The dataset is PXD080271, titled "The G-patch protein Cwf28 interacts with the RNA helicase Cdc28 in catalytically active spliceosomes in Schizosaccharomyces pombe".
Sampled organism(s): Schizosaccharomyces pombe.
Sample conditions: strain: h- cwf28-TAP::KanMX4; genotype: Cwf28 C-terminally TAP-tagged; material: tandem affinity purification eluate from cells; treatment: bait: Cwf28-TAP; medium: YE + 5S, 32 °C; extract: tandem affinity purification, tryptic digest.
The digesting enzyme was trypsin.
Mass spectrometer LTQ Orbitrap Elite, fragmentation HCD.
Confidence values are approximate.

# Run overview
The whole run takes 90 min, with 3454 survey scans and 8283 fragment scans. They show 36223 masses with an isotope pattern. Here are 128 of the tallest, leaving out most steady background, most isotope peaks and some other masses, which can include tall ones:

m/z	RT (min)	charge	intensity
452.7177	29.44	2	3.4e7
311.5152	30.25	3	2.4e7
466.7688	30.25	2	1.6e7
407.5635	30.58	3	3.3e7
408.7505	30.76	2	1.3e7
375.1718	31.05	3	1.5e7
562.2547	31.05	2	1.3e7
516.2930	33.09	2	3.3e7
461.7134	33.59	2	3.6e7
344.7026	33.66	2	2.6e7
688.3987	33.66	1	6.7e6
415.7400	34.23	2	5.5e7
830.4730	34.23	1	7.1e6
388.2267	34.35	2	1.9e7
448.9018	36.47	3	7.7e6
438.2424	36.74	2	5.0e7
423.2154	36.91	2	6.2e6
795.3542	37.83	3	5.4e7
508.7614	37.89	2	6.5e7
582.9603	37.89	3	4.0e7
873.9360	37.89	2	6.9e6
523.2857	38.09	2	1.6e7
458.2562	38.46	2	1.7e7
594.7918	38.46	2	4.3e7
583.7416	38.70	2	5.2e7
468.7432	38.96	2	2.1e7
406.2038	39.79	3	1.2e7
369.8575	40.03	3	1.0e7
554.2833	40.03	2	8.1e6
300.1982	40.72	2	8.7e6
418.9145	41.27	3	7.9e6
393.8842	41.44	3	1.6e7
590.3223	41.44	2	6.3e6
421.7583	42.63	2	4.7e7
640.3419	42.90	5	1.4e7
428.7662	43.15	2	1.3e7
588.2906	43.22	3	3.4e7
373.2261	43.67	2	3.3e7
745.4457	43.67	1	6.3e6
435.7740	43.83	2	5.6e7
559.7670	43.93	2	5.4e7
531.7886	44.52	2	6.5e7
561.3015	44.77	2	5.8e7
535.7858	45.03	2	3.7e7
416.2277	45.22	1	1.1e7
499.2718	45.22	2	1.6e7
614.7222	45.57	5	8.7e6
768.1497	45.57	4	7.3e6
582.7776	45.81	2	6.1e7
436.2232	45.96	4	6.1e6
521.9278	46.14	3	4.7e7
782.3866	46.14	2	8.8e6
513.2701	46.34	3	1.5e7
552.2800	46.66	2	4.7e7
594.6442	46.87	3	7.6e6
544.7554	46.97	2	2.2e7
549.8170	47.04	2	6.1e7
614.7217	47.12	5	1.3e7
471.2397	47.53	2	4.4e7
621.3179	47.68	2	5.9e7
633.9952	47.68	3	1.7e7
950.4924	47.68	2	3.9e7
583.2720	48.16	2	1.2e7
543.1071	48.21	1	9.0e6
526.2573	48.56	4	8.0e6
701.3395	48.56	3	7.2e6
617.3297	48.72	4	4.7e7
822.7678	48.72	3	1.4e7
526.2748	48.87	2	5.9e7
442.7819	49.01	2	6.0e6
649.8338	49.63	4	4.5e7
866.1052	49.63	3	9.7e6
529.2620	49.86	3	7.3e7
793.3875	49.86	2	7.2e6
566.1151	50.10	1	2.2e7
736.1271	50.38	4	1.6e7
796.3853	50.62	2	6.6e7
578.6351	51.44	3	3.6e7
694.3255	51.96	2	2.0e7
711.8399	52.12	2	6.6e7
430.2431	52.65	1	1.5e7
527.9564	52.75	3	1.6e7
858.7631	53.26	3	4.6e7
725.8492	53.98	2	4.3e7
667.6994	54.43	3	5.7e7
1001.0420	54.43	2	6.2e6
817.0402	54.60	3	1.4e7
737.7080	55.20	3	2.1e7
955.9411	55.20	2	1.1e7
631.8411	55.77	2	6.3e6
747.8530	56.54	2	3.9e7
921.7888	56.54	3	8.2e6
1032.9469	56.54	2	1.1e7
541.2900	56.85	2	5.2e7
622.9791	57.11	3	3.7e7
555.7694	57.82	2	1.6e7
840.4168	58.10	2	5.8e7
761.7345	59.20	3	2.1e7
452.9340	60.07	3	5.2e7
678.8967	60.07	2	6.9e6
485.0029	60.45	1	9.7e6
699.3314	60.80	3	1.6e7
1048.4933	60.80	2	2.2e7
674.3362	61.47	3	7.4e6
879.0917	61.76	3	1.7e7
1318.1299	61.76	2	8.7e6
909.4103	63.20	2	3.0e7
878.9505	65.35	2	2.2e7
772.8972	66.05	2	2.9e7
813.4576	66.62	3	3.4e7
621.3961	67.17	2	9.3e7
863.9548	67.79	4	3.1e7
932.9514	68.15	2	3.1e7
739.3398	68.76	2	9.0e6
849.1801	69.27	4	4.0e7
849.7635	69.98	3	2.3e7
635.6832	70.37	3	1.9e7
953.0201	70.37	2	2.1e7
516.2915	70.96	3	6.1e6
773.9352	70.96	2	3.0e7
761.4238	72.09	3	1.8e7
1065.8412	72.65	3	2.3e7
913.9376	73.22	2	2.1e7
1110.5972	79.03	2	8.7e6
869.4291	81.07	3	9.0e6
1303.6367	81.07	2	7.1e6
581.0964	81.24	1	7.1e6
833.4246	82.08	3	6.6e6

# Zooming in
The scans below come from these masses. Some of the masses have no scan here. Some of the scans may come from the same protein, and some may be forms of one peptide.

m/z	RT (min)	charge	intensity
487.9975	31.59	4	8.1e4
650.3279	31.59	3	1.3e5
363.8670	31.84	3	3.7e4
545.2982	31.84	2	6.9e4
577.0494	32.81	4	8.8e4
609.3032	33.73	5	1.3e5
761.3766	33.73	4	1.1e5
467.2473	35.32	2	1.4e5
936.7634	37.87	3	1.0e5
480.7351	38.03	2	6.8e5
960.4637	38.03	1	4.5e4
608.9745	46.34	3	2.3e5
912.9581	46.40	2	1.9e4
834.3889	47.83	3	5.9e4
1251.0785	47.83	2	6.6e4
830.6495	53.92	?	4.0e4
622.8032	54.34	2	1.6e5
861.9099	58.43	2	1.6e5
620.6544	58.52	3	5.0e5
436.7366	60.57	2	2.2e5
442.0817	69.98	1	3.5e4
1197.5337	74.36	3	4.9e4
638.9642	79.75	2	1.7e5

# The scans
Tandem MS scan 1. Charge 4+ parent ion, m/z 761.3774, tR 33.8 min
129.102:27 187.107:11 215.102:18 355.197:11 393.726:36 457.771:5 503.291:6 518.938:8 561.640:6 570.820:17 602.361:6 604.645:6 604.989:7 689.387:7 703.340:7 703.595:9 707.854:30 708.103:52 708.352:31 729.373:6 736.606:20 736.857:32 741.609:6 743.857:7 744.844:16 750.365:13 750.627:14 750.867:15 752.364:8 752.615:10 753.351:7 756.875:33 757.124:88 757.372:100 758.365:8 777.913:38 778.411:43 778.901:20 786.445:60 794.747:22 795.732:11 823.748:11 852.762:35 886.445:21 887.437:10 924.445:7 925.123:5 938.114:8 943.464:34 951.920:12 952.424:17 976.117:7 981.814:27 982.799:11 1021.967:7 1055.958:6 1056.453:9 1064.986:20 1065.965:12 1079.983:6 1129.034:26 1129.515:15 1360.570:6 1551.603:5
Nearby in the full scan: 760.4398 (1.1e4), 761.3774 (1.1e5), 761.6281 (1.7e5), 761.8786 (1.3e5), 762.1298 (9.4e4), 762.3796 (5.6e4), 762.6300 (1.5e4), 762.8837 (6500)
Top candidate: VDGNTSSPSKEEEKPSTEPEKPSVVTQR - very high
Peak identities:
m/z 503.291: y4
m/z 602.361: y5
m/z 689.387: y6
m/z 786.445: y7
m/z 393.726: y7 2+
m/z 457.771: y8 2+
m/z 570.820: y10 2+
m/z 729.373: y13 2+
m/z 777.913: y14 2+
m/z 518.938: y14 3+
m/z 561.640: y15 3+
m/z 604.645: y16 3+
m/z 794.747: y21 3+
m/z 823.748: y22 3+
m/z 852.762: y23 3+
m/z 886.445: y24 3+
m/z 924.445: y25 3+
m/z 943.464: y26 3+
m/z 707.854: y26 4+
m/z 981.814: y27 3+
m/z 736.606: y27 4+
m/z 215.102: b2
m/z 1360.570: b13
m/z 744.844: b14 2+
m/z 951.920: b18 2+
m/z 1064.986: b20 2+
m/z 1129.034: b21 2+
m/z 1055.958: b20-H2O 2+
m/z 1056.453: b20-NH3 2+
m/z 187.107: a2
m/z 756.875: parent-H2O 4+
m/z 757.124: parent-NH3 4+
m/z 355.197: EKP internal
m/z 708.103: y26 4+ iso1
m/z 708.352: y26 4+ iso2
m/z 736.857: y27 4+ iso1
m/z 757.372: parent-NH3 4+ iso1
m/z 778.411: y14 2+ iso1
m/z 952.424: b18 2+ iso1

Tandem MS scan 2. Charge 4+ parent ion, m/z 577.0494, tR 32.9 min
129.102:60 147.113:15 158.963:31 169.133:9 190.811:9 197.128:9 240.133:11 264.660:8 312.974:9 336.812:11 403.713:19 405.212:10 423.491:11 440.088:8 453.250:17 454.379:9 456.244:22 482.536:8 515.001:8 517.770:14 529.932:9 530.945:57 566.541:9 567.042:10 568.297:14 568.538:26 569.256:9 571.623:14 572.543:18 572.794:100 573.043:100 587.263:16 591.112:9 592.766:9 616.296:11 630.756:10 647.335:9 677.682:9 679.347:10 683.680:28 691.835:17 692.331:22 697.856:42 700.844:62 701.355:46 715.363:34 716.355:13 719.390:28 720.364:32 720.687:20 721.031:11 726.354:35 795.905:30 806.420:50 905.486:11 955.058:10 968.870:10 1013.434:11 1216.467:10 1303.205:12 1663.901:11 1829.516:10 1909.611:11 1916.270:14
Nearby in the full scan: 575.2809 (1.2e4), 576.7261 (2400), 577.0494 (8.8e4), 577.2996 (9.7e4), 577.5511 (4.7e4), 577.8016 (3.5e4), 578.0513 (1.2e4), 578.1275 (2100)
Top candidate: KEEAEKPVTSATEVSSEKVEK - very high
Peak identities:
m/z 147.113: y1
m/z 719.390: y6
m/z 806.420: y7
m/z 403.713: y7 2+
m/z 905.486: y8
m/z 453.250: y8 2+
m/z 517.770: y9 2+
m/z 568.297: y10 2+
m/z 647.335: y12 2+
m/z 697.856: y13 2+
m/z 795.905: y15 2+
m/z 530.945: y15 3+
m/z 726.354: y20 3+
m/z 587.263: b5
m/z 715.363: b6
m/z 456.244: b8 2+
m/z 700.844: b13 2+
m/z 720.364: b20 3+
m/z 129.102: y1-H2O
m/z 240.133: b2-H2O
m/z 569.256: b5-H2O
m/z 691.835: b13-H2O 2+
m/z 692.331: b13-NH3 2+
m/z 572.543: parent-H2O 4+
m/z 572.794: parent-NH3 4+
m/z 169.133: PV-CO internal
m/z 197.128: PV internal
m/z 573.043: parent-NH3 4+ iso1

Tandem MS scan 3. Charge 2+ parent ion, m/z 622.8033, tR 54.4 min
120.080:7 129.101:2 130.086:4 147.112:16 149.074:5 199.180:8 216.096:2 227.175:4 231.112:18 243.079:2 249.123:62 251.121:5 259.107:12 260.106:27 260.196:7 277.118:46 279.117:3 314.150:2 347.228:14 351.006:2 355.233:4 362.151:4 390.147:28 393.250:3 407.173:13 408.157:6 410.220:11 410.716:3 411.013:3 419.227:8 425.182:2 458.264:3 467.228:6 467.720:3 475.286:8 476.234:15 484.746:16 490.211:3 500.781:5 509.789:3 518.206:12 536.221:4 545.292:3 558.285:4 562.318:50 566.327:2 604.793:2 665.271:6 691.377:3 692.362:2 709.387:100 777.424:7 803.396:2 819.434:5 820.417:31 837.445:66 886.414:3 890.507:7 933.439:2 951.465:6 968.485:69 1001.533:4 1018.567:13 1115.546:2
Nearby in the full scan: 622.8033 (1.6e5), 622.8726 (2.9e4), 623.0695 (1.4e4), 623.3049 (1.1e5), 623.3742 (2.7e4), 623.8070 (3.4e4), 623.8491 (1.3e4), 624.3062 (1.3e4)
Top candidate: EFMQFSQSLK - very high
Peak identities:
m/z 147.112: y1
m/z 260.196: y2
m/z 347.228: y3
m/z 475.286: y4
m/z 562.318: y5
m/z 709.387: y6
m/z 837.445: y7
m/z 419.227: y7 2+
m/z 968.485: y8
m/z 484.746: y8 2+
m/z 1115.546: y9
m/z 558.285: y9 2+
m/z 277.118: b2
m/z 408.157: b3
m/z 536.221: b4
m/z 129.101: y1-H2O
m/z 130.086: y1-NH3
m/z 458.264: y4-NH3
m/z 545.292: y5-NH3
m/z 691.377: y6-H2O
m/z 692.362: y6-NH3
m/z 819.434: y7-H2O
m/z 820.417: y7-NH3
m/z 410.220: y7-H2O 2+
m/z 410.716: y7-NH3 2+
m/z 951.465: y8-NH3
m/z 476.234: y8-NH3 2+
m/z 259.107: b2-H2O
m/z 390.147: b3-H2O
m/z 518.206: b4-H2O
m/z 665.271: b5-H2O
m/z 249.123: a2
m/z 216.096: SQ internal
m/z 251.121: FM-CO internal
m/z 260.106: MQ internal
m/z 279.117: FM internal
m/z 407.173: FMQ internal
m/z 120.080: immonium F
Looks chimeric with: LIQINNGVFVK [z=2] - b2 227.175, b3 355.233, y3 393.250, y7 777.424, y8 890.507, y9 1018.567

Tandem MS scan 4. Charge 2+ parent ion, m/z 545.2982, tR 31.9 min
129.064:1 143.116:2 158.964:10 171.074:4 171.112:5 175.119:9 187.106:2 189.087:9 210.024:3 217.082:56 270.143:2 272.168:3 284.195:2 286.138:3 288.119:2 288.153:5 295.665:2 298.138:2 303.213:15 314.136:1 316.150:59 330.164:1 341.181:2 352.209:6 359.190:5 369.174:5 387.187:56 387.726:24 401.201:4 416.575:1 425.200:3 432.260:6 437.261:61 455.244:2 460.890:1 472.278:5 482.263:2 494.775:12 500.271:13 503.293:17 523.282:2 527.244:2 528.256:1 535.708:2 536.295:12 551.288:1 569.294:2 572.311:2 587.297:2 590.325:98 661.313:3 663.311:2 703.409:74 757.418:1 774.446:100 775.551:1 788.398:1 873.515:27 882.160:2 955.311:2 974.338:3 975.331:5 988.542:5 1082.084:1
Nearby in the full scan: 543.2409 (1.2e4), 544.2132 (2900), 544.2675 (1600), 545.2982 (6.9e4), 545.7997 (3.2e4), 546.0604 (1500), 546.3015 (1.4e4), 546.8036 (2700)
Top candidate: TDVAISAEKR - very high
Peak identities:
m/z 175.119: y1
m/z 303.213: y2
m/z 432.260: y3
m/z 503.293: y4
m/z 590.325: y5
m/z 295.665: y5 2+
m/z 703.409: y6
m/z 352.209: y6 2+
m/z 774.446: y7
m/z 387.726: y7 2+
m/z 873.515: y8
m/z 437.261: y8 2+
m/z 988.542: y9
m/z 494.775: y9 2+
m/z 217.082: b2
m/z 316.150: b3
m/z 387.187: b4
m/z 500.271: b5
m/z 572.311: y5-H2O
m/z 757.418: y7-NH3
m/z 298.138: b3-H2O
m/z 369.174: b4-H2O
m/z 482.263: b5-H2O
m/z 569.294: b6-H2O
m/z 189.087: a2
m/z 288.153: a3
m/z 359.190: a4
m/z 472.278: a5
m/z 536.295: parent-H2O 2+
m/z 171.112: VA internal
m/z 284.195: VAI internal
m/z 286.138: DVA internal
m/z 288.119: SAE internal
m/z 401.201: ISAE internal

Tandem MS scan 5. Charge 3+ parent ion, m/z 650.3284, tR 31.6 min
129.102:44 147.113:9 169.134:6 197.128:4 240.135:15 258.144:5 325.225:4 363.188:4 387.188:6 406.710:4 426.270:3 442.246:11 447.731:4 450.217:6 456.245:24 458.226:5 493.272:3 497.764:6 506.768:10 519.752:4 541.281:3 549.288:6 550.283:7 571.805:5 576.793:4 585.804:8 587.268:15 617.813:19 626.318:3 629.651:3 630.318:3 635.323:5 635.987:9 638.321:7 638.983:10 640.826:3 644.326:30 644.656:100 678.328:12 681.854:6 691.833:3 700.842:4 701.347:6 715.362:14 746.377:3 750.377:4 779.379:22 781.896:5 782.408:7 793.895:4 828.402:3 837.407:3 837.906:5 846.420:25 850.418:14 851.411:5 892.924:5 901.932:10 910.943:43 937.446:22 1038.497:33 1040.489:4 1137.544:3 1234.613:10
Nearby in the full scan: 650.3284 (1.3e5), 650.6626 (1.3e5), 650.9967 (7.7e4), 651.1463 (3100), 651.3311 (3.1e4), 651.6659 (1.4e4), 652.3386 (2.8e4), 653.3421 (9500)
Against scan 2, this peptide measures about 356.21 Da lighter. Recurring here: scan 2's b5, b6, b8 2+, b13 2+ and y1. Moved by the same mass, divided by the ion's charge: scan 2's y6 to 363.188 (y3 here), y7 to 450.217 (y4 here), y8 to 549.288 (y5 here), y13 2+ to 519.752 (y10 2+ here), y15 2+ to 617.813 (y12 2+ here).
Top candidate: KEEAEKPVTSATEVSSEK - very high
Peak identities:
m/z 147.113: y1
m/z 363.188: y3
m/z 450.217: y4
m/z 549.288: y5
m/z 678.328: y6
m/z 779.379: y7
m/z 850.418: y8
m/z 937.446: y9
m/z 1038.497: y10
m/z 519.752: y10 2+
m/z 1137.544: y11
m/z 1234.613: y12
m/z 617.813: y12 2+
m/z 681.854: y13 2+
m/z 746.377: y14 2+
m/z 781.896: y15 2+
m/z 846.420: y16 2+
m/z 910.943: y17 2+
m/z 258.144: b2
m/z 387.188: b3
m/z 458.226: b4
m/z 587.268: b5
m/z 715.362: b6
m/z 406.710: b7 2+
m/z 456.245: b8 2+
m/z 506.768: b9 2+
m/z 550.283: b10 2+
m/z 585.804: b11 2+
m/z 700.842: b13 2+
m/z 750.377: b14 2+
m/z 793.895: b15 2+
m/z 837.407: b16 2+
m/z 901.932: b17 2+
m/z 129.102: y1-H2O
m/z 837.906: y16-NH3 2+
m/z 240.135: b2-H2O
m/z 447.731: b8-NH3 2+
m/z 497.764: b9-H2O 2+
m/z 541.281: b10-H2O 2+
m/z 576.793: b11-H2O 2+
m/z 691.833: b13-H2O 2+
m/z 828.402: b16-H2O 2+
m/z 892.924: b17-H2O 2+
m/z 644.326: parent-H2O 3+
m/z 644.656: parent-NH3 3+
m/z 169.134: PV-CO internal
m/z 197.128: PV internal
m/z 325.225: KPV internal
m/z 426.270: KPVT internal
m/z 701.347: b13 2+ iso1

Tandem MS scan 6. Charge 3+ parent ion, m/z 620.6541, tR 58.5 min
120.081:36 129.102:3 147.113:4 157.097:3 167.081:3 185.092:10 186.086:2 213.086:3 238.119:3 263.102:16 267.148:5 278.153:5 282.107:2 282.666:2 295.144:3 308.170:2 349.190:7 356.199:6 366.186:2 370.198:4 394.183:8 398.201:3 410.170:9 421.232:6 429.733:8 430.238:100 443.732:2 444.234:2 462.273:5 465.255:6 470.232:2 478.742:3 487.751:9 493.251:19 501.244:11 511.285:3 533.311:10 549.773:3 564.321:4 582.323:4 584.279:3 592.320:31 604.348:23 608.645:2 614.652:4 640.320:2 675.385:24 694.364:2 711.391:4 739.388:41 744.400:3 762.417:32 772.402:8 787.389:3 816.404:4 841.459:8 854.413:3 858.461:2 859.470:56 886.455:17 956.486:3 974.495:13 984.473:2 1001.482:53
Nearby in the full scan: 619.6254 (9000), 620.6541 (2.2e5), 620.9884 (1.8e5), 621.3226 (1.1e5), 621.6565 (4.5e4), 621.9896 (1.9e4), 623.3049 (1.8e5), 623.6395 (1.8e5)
Top candidate: GQAHVVFFDPSAAAIAMK - very high
Peak identities:
m/z 147.113: y1
m/z 278.153: y2
m/z 349.190: y3
m/z 462.273: y4
m/z 533.311: y5
m/z 604.348: y6
m/z 675.385: y7
m/z 762.417: y8
m/z 859.470: y9
m/z 430.238: y9 2+
m/z 974.495: y10
m/z 487.751: y10 2+
m/z 186.086: b2
m/z 394.183: b4
m/z 493.251: b5
m/z 592.320: b6
m/z 739.388: b7
m/z 370.198: b7 2+
m/z 886.455: b8
m/z 443.732: b8 2+
m/z 1001.482: b9
m/z 501.244: b9 2+
m/z 549.773: b10 2+
m/z 129.102: y1-H2O
m/z 744.400: y8-H2O
m/z 841.459: y9-H2O
m/z 421.232: y9-H2O 2+
m/z 956.486: y10-H2O
m/z 478.742: y10-H2O 2+
m/z 584.279: b11-H2O 2+
m/z 366.186: a4
m/z 465.255: a5
m/z 564.321: a6
m/z 711.391: a7
m/z 858.461: a8
m/z 614.652: parent-H2O 3+
m/z 157.097: PS-CO internal
m/z 167.081: PS-H2O internal
m/z 185.092: PS internal
m/z 213.086: DP internal
m/z 263.102: FD internal
m/z 267.148: FF-CO internal
m/z 295.144: FF internal
m/z 308.170: AHV internal
m/z 398.201: PSAAA internal
m/z 410.170: FFD internal
m/z 511.285: PSAAAI internal
m/z 120.081: immonium F
m/z 444.234: b8 2+ iso1

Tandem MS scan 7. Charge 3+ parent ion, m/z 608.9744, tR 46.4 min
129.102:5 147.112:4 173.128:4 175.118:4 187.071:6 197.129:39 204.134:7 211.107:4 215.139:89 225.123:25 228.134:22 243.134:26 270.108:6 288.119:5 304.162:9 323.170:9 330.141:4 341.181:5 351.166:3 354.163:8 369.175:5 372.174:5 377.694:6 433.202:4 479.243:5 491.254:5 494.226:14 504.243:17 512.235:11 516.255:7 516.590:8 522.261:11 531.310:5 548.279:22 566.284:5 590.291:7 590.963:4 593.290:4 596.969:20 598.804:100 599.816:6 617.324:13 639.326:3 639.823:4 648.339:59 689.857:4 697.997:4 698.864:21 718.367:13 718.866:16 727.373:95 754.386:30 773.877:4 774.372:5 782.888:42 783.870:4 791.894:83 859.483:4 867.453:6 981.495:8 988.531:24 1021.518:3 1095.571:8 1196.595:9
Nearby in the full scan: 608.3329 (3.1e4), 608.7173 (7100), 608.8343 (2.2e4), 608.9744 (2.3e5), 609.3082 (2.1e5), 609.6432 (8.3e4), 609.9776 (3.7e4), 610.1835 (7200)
Top candidate: EIEGTVTNNIHIAEER - very high
Peak identities:
m/z 175.118: y1
m/z 304.162: y2
m/z 433.202: y3
m/z 504.243: y4
m/z 617.324: y5
m/z 754.386: y6
m/z 377.694: y6 2+
m/z 867.453: y7
m/z 981.495: y8
m/z 491.254: y8 2+
m/z 1095.571: y9
m/z 548.279: y9 2+
m/z 1196.595: y10
m/z 598.804: y10 2+
m/z 648.339: y11 2+
m/z 698.864: y12 2+
m/z 727.373: y13 2+
m/z 791.894: y14 2+
m/z 243.134: b2
m/z 372.174: b3
m/z 590.291: y10-NH3 2+
m/z 639.326: y11-H2O 2+
m/z 639.823: y11-NH3 2+
m/z 689.857: y12-H2O 2+
m/z 718.367: y13-H2O 2+
m/z 718.866: y13-NH3 2+
m/z 782.888: y14-H2O 2+
m/z 225.123: b2-H2O
m/z 354.163: b3-H2O
m/z 512.235: b5-H2O
m/z 215.139: a2
m/z 187.071: EG internal
m/z 228.134: NI internal
m/z 270.108: EGT-H2O internal
m/z 288.119: EGT internal
m/z 330.141: TNN internal

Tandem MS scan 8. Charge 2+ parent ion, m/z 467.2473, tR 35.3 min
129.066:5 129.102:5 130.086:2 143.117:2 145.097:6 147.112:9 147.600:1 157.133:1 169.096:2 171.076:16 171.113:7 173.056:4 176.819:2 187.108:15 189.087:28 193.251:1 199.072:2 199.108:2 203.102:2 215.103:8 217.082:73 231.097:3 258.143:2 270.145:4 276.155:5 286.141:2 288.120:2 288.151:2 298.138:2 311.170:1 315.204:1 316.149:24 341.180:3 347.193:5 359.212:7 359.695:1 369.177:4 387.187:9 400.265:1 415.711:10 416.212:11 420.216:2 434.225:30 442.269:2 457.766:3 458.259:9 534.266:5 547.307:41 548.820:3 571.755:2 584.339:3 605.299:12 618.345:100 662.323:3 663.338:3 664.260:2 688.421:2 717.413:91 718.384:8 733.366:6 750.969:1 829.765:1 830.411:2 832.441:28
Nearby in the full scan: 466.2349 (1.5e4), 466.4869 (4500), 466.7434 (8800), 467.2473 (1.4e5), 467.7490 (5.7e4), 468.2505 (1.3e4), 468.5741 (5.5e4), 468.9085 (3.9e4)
Relative to scan 4, the neutral mass is about 156.10 Da lighter. The peaks in common include scan 4's b2, b3 and b4. Moved by the same mass: that scan's y2 to 147.112 (y1 here), y3 to 276.155 (y2 here), y4 to 347.193 (y3 here), y5 to 434.225 (y4 here), y6 to 547.307 (y5 here).
Top candidate: TDVAISAEK - very high
Peak identities:
m/z 147.112: y1
m/z 276.155: y2
m/z 347.193: y3
m/z 434.225: y4
m/z 547.307: y5
m/z 618.345: y6
m/z 717.413: y7
m/z 359.212: y7 2+
m/z 832.441: y8
m/z 217.082: b2
m/z 316.149: b3
m/z 387.187: b4
m/z 129.102: y1-H2O
m/z 130.086: y1-NH3
m/z 258.143: y2-H2O
m/z 416.212: y4-H2O
m/z 199.072: b2-H2O
m/z 298.138: b3-H2O
m/z 369.177: b4-H2O
m/z 189.087: a2
m/z 143.117: VA-CO internal
m/z 171.113: VA internal
m/z 286.141: DVA internal
m/z 288.120: SAE internal
Looks chimeric with: DVIANASSR [z=2] - b2 215.103, y4 420.216, y5 534.266, y6 605.299, y7 718.384

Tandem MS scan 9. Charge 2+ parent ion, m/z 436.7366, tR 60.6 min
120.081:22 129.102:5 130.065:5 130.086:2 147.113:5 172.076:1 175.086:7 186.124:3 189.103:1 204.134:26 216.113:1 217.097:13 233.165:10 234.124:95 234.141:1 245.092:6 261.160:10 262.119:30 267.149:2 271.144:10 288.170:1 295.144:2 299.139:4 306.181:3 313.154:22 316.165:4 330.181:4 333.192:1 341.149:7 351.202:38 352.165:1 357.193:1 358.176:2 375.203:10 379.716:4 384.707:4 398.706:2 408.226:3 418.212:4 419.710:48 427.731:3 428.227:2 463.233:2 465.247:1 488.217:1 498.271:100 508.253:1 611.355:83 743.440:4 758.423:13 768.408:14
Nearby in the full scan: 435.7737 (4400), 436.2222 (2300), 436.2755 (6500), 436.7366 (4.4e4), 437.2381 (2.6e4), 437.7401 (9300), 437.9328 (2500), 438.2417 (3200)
Top candidate: NFIFFGK - very high
Peak identities:
m/z 147.113: y1
m/z 204.134: y2
m/z 351.202: y3
m/z 498.271: y4
m/z 611.355: y5
m/z 306.181: y5 2+
m/z 758.423: y6
m/z 379.716: y6 2+
m/z 262.119: b2
m/z 375.203: b3
m/z 129.102: y1-H2O
m/z 130.086: y1-NH3
m/z 186.124: y2-H2O
m/z 333.192: y3-H2O
m/z 245.092: b2-NH3
m/z 357.193: b3-H2O
m/z 358.176: b3-NH3
m/z 234.124: a2
m/z 427.731: parent-H2O 2+
m/z 428.227: parent-NH3 2+
m/z 233.165: FI-CO internal
m/z 261.160: FI internal
m/z 267.149: FF-CO internal
m/z 295.144: FF internal
m/z 352.165: FFG internal
m/z 408.226: FIF internal
m/z 465.247: IFFG internal
m/z 120.081: immonium F

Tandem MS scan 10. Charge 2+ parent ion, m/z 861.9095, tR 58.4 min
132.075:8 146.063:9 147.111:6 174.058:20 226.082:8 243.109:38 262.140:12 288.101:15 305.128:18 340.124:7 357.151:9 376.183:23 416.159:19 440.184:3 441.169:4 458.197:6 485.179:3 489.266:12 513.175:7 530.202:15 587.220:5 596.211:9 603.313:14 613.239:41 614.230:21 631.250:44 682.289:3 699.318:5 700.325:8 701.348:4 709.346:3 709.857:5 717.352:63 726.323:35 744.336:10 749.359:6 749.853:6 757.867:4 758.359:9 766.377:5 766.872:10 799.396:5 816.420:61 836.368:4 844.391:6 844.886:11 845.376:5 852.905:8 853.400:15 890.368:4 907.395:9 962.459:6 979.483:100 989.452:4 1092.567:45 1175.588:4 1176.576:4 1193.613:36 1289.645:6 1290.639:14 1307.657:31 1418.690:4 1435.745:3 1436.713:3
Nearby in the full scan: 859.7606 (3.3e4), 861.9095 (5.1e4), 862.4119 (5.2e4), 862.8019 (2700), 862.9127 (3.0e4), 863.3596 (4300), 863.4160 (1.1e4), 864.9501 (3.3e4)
Top candidate: (ac)-MNQNTLYVNNLNDK - very high
Peak identities:
m/z 147.111: y1
m/z 262.140: y2
m/z 376.183: y3
m/z 489.266: y4
m/z 603.313: y5
m/z 717.352: y6
m/z 816.420: y7
m/z 979.483: y8
m/z 1092.567: y9
m/z 1193.613: y10
m/z 1307.657: y11
m/z 174.058: b1
m/z 288.101: b2
m/z 416.159: b3
m/z 530.202: b4
m/z 631.250: b5
m/z 744.336: b6
m/z 907.395: b7
m/z 700.325: y6-NH3
m/z 799.396: y7-NH3
m/z 962.459: y8-NH3
m/z 1289.645: y11-H2O
m/z 1290.639: y11-NH3
m/z 1418.690: y12-NH3
m/z 766.377: y13-H2O 2+
m/z 766.872: y13-NH3 2+
m/z 513.175: b4-NH3
m/z 613.239: b5-H2O
m/z 726.323: b6-H2O
m/z 890.368: b7-NH3
m/z 146.063: a1
m/z 852.905: parent-H2O 2+
m/z 853.400: parent-NH3 2+
m/z 243.109: NQ internal
m/z 357.151: NQN internal
m/z 458.197: NQNT internal

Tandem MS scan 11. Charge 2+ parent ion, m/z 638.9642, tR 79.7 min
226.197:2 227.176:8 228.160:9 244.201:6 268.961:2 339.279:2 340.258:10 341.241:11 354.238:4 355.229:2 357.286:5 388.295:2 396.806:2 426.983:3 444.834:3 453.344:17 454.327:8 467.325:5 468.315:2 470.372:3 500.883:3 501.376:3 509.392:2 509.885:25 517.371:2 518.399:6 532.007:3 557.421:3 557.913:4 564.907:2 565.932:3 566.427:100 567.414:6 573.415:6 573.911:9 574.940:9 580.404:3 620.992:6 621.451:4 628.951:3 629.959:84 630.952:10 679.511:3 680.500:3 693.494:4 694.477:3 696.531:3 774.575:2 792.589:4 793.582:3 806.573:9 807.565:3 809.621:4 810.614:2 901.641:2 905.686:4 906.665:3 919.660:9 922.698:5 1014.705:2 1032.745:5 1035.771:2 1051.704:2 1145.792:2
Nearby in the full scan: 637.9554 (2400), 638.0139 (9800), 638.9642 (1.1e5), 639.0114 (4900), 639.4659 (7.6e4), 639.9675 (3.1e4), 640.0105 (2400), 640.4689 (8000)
Top candidate: unassigned

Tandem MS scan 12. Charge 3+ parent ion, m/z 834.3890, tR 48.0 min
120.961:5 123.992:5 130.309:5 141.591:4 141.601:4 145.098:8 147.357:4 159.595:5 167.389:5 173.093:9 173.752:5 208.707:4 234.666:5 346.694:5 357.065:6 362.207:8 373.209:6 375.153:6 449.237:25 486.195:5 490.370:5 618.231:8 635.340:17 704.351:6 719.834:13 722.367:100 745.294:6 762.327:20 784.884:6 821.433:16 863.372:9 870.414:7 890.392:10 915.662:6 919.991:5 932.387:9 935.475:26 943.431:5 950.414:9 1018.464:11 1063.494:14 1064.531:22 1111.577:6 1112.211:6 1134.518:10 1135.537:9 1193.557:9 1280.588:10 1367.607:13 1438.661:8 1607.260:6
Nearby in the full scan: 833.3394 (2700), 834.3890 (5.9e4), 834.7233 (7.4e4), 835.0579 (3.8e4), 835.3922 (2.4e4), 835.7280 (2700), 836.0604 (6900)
Top candidate: ATDSSSNVTSLASSEENVSSVSGSAK - very high
Peak identities:
m/z 362.207: y4
m/z 449.237: y5
m/z 635.340: y7
m/z 722.367: y8
m/z 821.433: y9
m/z 935.475: y10
m/z 1064.531: y11
m/z 1193.557: y12
m/z 1280.588: y13
m/z 1367.607: y14
m/z 1438.661: y15
m/z 719.834: y15 2+
m/z 870.414: y18 2+
m/z 173.093: b2
m/z 375.153: b4
m/z 762.327: b8
m/z 863.372: b9
m/z 950.414: b10
m/z 1063.494: b11
m/z 1134.518: b12
m/z 704.351: y8-H2O
m/z 745.294: b8-NH3
m/z 932.387: b10-H2O
m/z 145.098: a2
m/z 373.209: TSLA internal

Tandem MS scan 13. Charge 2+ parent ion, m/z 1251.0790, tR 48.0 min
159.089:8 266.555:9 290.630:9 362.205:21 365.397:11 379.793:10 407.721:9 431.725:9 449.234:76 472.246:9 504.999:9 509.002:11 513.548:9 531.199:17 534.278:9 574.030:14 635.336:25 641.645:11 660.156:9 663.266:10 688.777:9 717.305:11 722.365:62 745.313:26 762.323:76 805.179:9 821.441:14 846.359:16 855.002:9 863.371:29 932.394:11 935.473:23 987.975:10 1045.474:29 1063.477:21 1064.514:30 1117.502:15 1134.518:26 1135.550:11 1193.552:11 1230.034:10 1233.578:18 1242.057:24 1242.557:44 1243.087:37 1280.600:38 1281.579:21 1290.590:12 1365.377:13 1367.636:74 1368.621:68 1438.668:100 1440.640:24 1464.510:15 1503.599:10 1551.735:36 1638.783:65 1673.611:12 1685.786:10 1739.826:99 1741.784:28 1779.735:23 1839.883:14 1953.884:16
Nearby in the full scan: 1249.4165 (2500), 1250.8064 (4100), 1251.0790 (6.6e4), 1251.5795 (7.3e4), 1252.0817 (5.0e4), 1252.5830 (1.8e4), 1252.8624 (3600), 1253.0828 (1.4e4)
The same neutral mass as scan 12, in a different charge state and at about the same time. Shared peaks include that scan's y8, y9, y10, y11, y12, y13, y14 and y15.
Top candidate: ATDSSSNVTSLASSEENVSSVSGSAK - very high
Peak identities:
m/z 362.205: y4
m/z 449.234: y5
m/z 635.336: y7
m/z 722.365: y8
m/z 821.441: y9
m/z 935.473: y10
m/z 1064.514: y11
m/z 1193.552: y12
m/z 1280.600: y13
m/z 1367.636: y14
m/z 1438.668: y15
m/z 1551.735: y16
m/z 1638.783: y17
m/z 1739.826: y18
m/z 663.266: b7
m/z 762.323: b8
m/z 863.371: b9
m/z 1063.477: b11
m/z 1134.518: b12
m/z 1953.884: b20
m/z 531.199: b6-H2O
m/z 745.313: b8-NH3
m/z 846.359: b9-NH3
m/z 932.394: b10-H2O
m/z 1045.474: b11-H2O
m/z 1117.502: b12-NH3
m/z 1290.590: b14-H2O
m/z 1242.057: parent-H2O 2+
m/z 1242.557: parent-NH3 2+

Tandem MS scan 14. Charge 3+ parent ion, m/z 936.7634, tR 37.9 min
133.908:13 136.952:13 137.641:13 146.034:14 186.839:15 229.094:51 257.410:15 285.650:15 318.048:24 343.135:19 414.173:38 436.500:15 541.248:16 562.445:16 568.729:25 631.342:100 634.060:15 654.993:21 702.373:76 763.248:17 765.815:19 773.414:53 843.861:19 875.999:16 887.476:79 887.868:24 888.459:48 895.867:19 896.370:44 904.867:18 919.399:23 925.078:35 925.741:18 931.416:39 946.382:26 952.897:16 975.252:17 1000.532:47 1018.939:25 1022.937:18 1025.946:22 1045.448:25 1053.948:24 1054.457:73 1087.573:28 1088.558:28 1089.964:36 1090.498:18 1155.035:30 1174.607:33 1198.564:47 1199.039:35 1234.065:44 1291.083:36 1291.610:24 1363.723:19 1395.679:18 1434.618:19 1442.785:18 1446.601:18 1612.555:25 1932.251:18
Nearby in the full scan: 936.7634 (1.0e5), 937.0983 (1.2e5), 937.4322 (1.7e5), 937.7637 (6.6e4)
Top candidate: NNNASNTFSHSNASTSSSLNAAPNTTAK - high
Peak identities:
m/z 631.342: y6
m/z 702.373: y7
m/z 773.414: y8
m/z 1000.532: y10
m/z 1087.573: y11
m/z 1174.607: y12
m/z 229.094: b2
m/z 343.135: b3
m/z 414.173: b4
m/z 1446.601: b14
m/z 904.867: b18 2+
m/z 1053.948: b21 2+
m/z 765.815: b15-NH3 2+
m/z 895.867: b18-H2O 2+
m/z 896.370: b18-NH3 2+
m/z 952.897: b19-NH3 2+
m/z 1045.448: b21-NH3 2+

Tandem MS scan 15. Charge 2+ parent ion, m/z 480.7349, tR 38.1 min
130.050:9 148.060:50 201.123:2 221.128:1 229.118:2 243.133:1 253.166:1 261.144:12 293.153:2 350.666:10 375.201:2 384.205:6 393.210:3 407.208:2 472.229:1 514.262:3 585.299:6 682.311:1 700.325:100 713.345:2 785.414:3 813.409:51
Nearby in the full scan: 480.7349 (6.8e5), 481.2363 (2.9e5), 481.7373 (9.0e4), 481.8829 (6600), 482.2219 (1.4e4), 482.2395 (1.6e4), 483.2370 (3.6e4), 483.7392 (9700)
Top candidate: LRDEADLE - very high
Peak identities:
m/z 148.060: y1
m/z 261.144: y2
m/z 514.262: b4
m/z 585.299: b5
m/z 293.153: b5 2+
m/z 700.325: b6
m/z 350.666: b6 2+
m/z 813.409: b7
m/z 407.208: b7 2+
m/z 130.050: y1-H2O
m/z 243.133: y2-H2O
m/z 253.166: b2-NH3
m/z 682.311: b6-H2O
m/z 785.414: a7
m/z 201.123: DL-CO internal
m/z 229.118: DL internal

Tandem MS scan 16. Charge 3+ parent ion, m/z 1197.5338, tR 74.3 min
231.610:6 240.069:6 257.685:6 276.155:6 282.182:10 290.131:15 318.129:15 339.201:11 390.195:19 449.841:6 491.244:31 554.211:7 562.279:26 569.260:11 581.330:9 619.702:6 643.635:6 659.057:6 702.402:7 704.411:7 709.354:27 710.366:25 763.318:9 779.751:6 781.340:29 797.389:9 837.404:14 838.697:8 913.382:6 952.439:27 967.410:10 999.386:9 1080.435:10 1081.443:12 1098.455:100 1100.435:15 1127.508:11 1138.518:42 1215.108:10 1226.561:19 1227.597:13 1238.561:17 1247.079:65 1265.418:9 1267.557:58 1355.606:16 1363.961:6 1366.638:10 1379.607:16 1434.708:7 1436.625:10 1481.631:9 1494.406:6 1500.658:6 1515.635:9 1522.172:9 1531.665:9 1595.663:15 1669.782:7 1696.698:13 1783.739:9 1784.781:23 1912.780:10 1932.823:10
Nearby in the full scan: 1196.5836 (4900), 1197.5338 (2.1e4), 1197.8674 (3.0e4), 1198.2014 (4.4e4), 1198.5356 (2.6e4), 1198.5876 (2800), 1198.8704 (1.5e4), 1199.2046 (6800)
Top candidate: WMPDPEDAGVPLAGLEESTDNVEWDQFATNEK - high
Peak identities:
m/z 276.155: y2
m/z 390.195: y3
m/z 491.244: y4
m/z 562.279: y5
m/z 709.354: y6
m/z 837.404: y7
m/z 952.439: y8
m/z 1138.518: y9
m/z 1267.557: y10
m/z 1366.638: y11
m/z 1247.079: y22 2+
m/z 318.129: b2
m/z 999.386: b9
m/z 1098.455: b10
m/z 1379.607: b13
m/z 1436.625: b14
m/z 1238.561: y22-NH3 2+
m/z 1522.172: y28-H2O 2+
m/z 1080.435: b10-H2O
m/z 290.131: a2
m/z 282.182: PLA internal
m/z 339.201: PLAG internal
m/z 554.211: PDPED internal
m/z 569.260: PEDAGV internal
m/z 581.330: PLAGLE internal
m/z 1081.443: b10-H2O iso1

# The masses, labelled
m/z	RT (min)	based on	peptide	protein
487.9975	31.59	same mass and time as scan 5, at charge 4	KEEAEKPVTSATEVSSEK	ath1
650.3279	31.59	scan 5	KEEAEKPVTSATEVSSEK	ath1
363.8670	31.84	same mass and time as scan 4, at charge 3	TDVAISAEKR	ath1
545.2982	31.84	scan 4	TDVAISAEKR	ath1
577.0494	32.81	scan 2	KEEAEKPVTSATEVSSEKVEK	ath1
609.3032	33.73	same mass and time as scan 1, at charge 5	VDGNTSSPSKEEEKPSTEPEKPSVVTQR	ath1
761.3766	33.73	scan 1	VDGNTSSPSKEEEKPSTEPEKPSVVTQR	ath1
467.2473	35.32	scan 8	TDVAISAEK	ath1
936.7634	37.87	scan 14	NNNASNTFSHSNASTSSSLNAAPNTTAK	ath1
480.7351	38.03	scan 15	LRDEADLE	msl1
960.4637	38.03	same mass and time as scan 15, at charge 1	LRDEADLE	msl1
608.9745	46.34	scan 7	EIEGTVTNNIHIAEER	ath1
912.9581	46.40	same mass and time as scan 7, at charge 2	EIEGTVTNNIHIAEER	ath1
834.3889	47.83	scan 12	ATDSSSNVTSLASSEENVSSVSGSAK	ath1
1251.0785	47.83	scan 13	ATDSSSNVTSLASSEENVSSVSGSAK	ath1
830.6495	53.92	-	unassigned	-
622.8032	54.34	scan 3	EFMQFSQSLK	ath1
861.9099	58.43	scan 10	(ac)-MNQNTLYVNNLNDK	msl1
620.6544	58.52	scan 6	GQAHVVFFDPSAAAIAMK	msl1
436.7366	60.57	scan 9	NFIFFGK	msl1
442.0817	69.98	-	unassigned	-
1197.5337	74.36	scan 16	WMPDPEDAGVPLAGLEESTDNVEWDQFATNEK	ath1
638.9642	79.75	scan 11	unassigned	-

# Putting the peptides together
- Scans 1, 2, 3, 4, 5, 7, 8, 12, 13, 14 and 16: 10 peptides of Ataxin-2 homolog (ath1, Q9USW1). These scans cover residues 67-92, 103-112, 123-154, 191-206, 314-323, 366-414 and 734-761 of its 791 residues.
- Scans 6, 9, 10 and 15: 4 peptides of Probable U2 small nuclear ribonucleoprotein B'' (msl1, Q7LL14). These scans cover residues 1-14, 47-64, 68-74 and 104-111 of its 111 residues.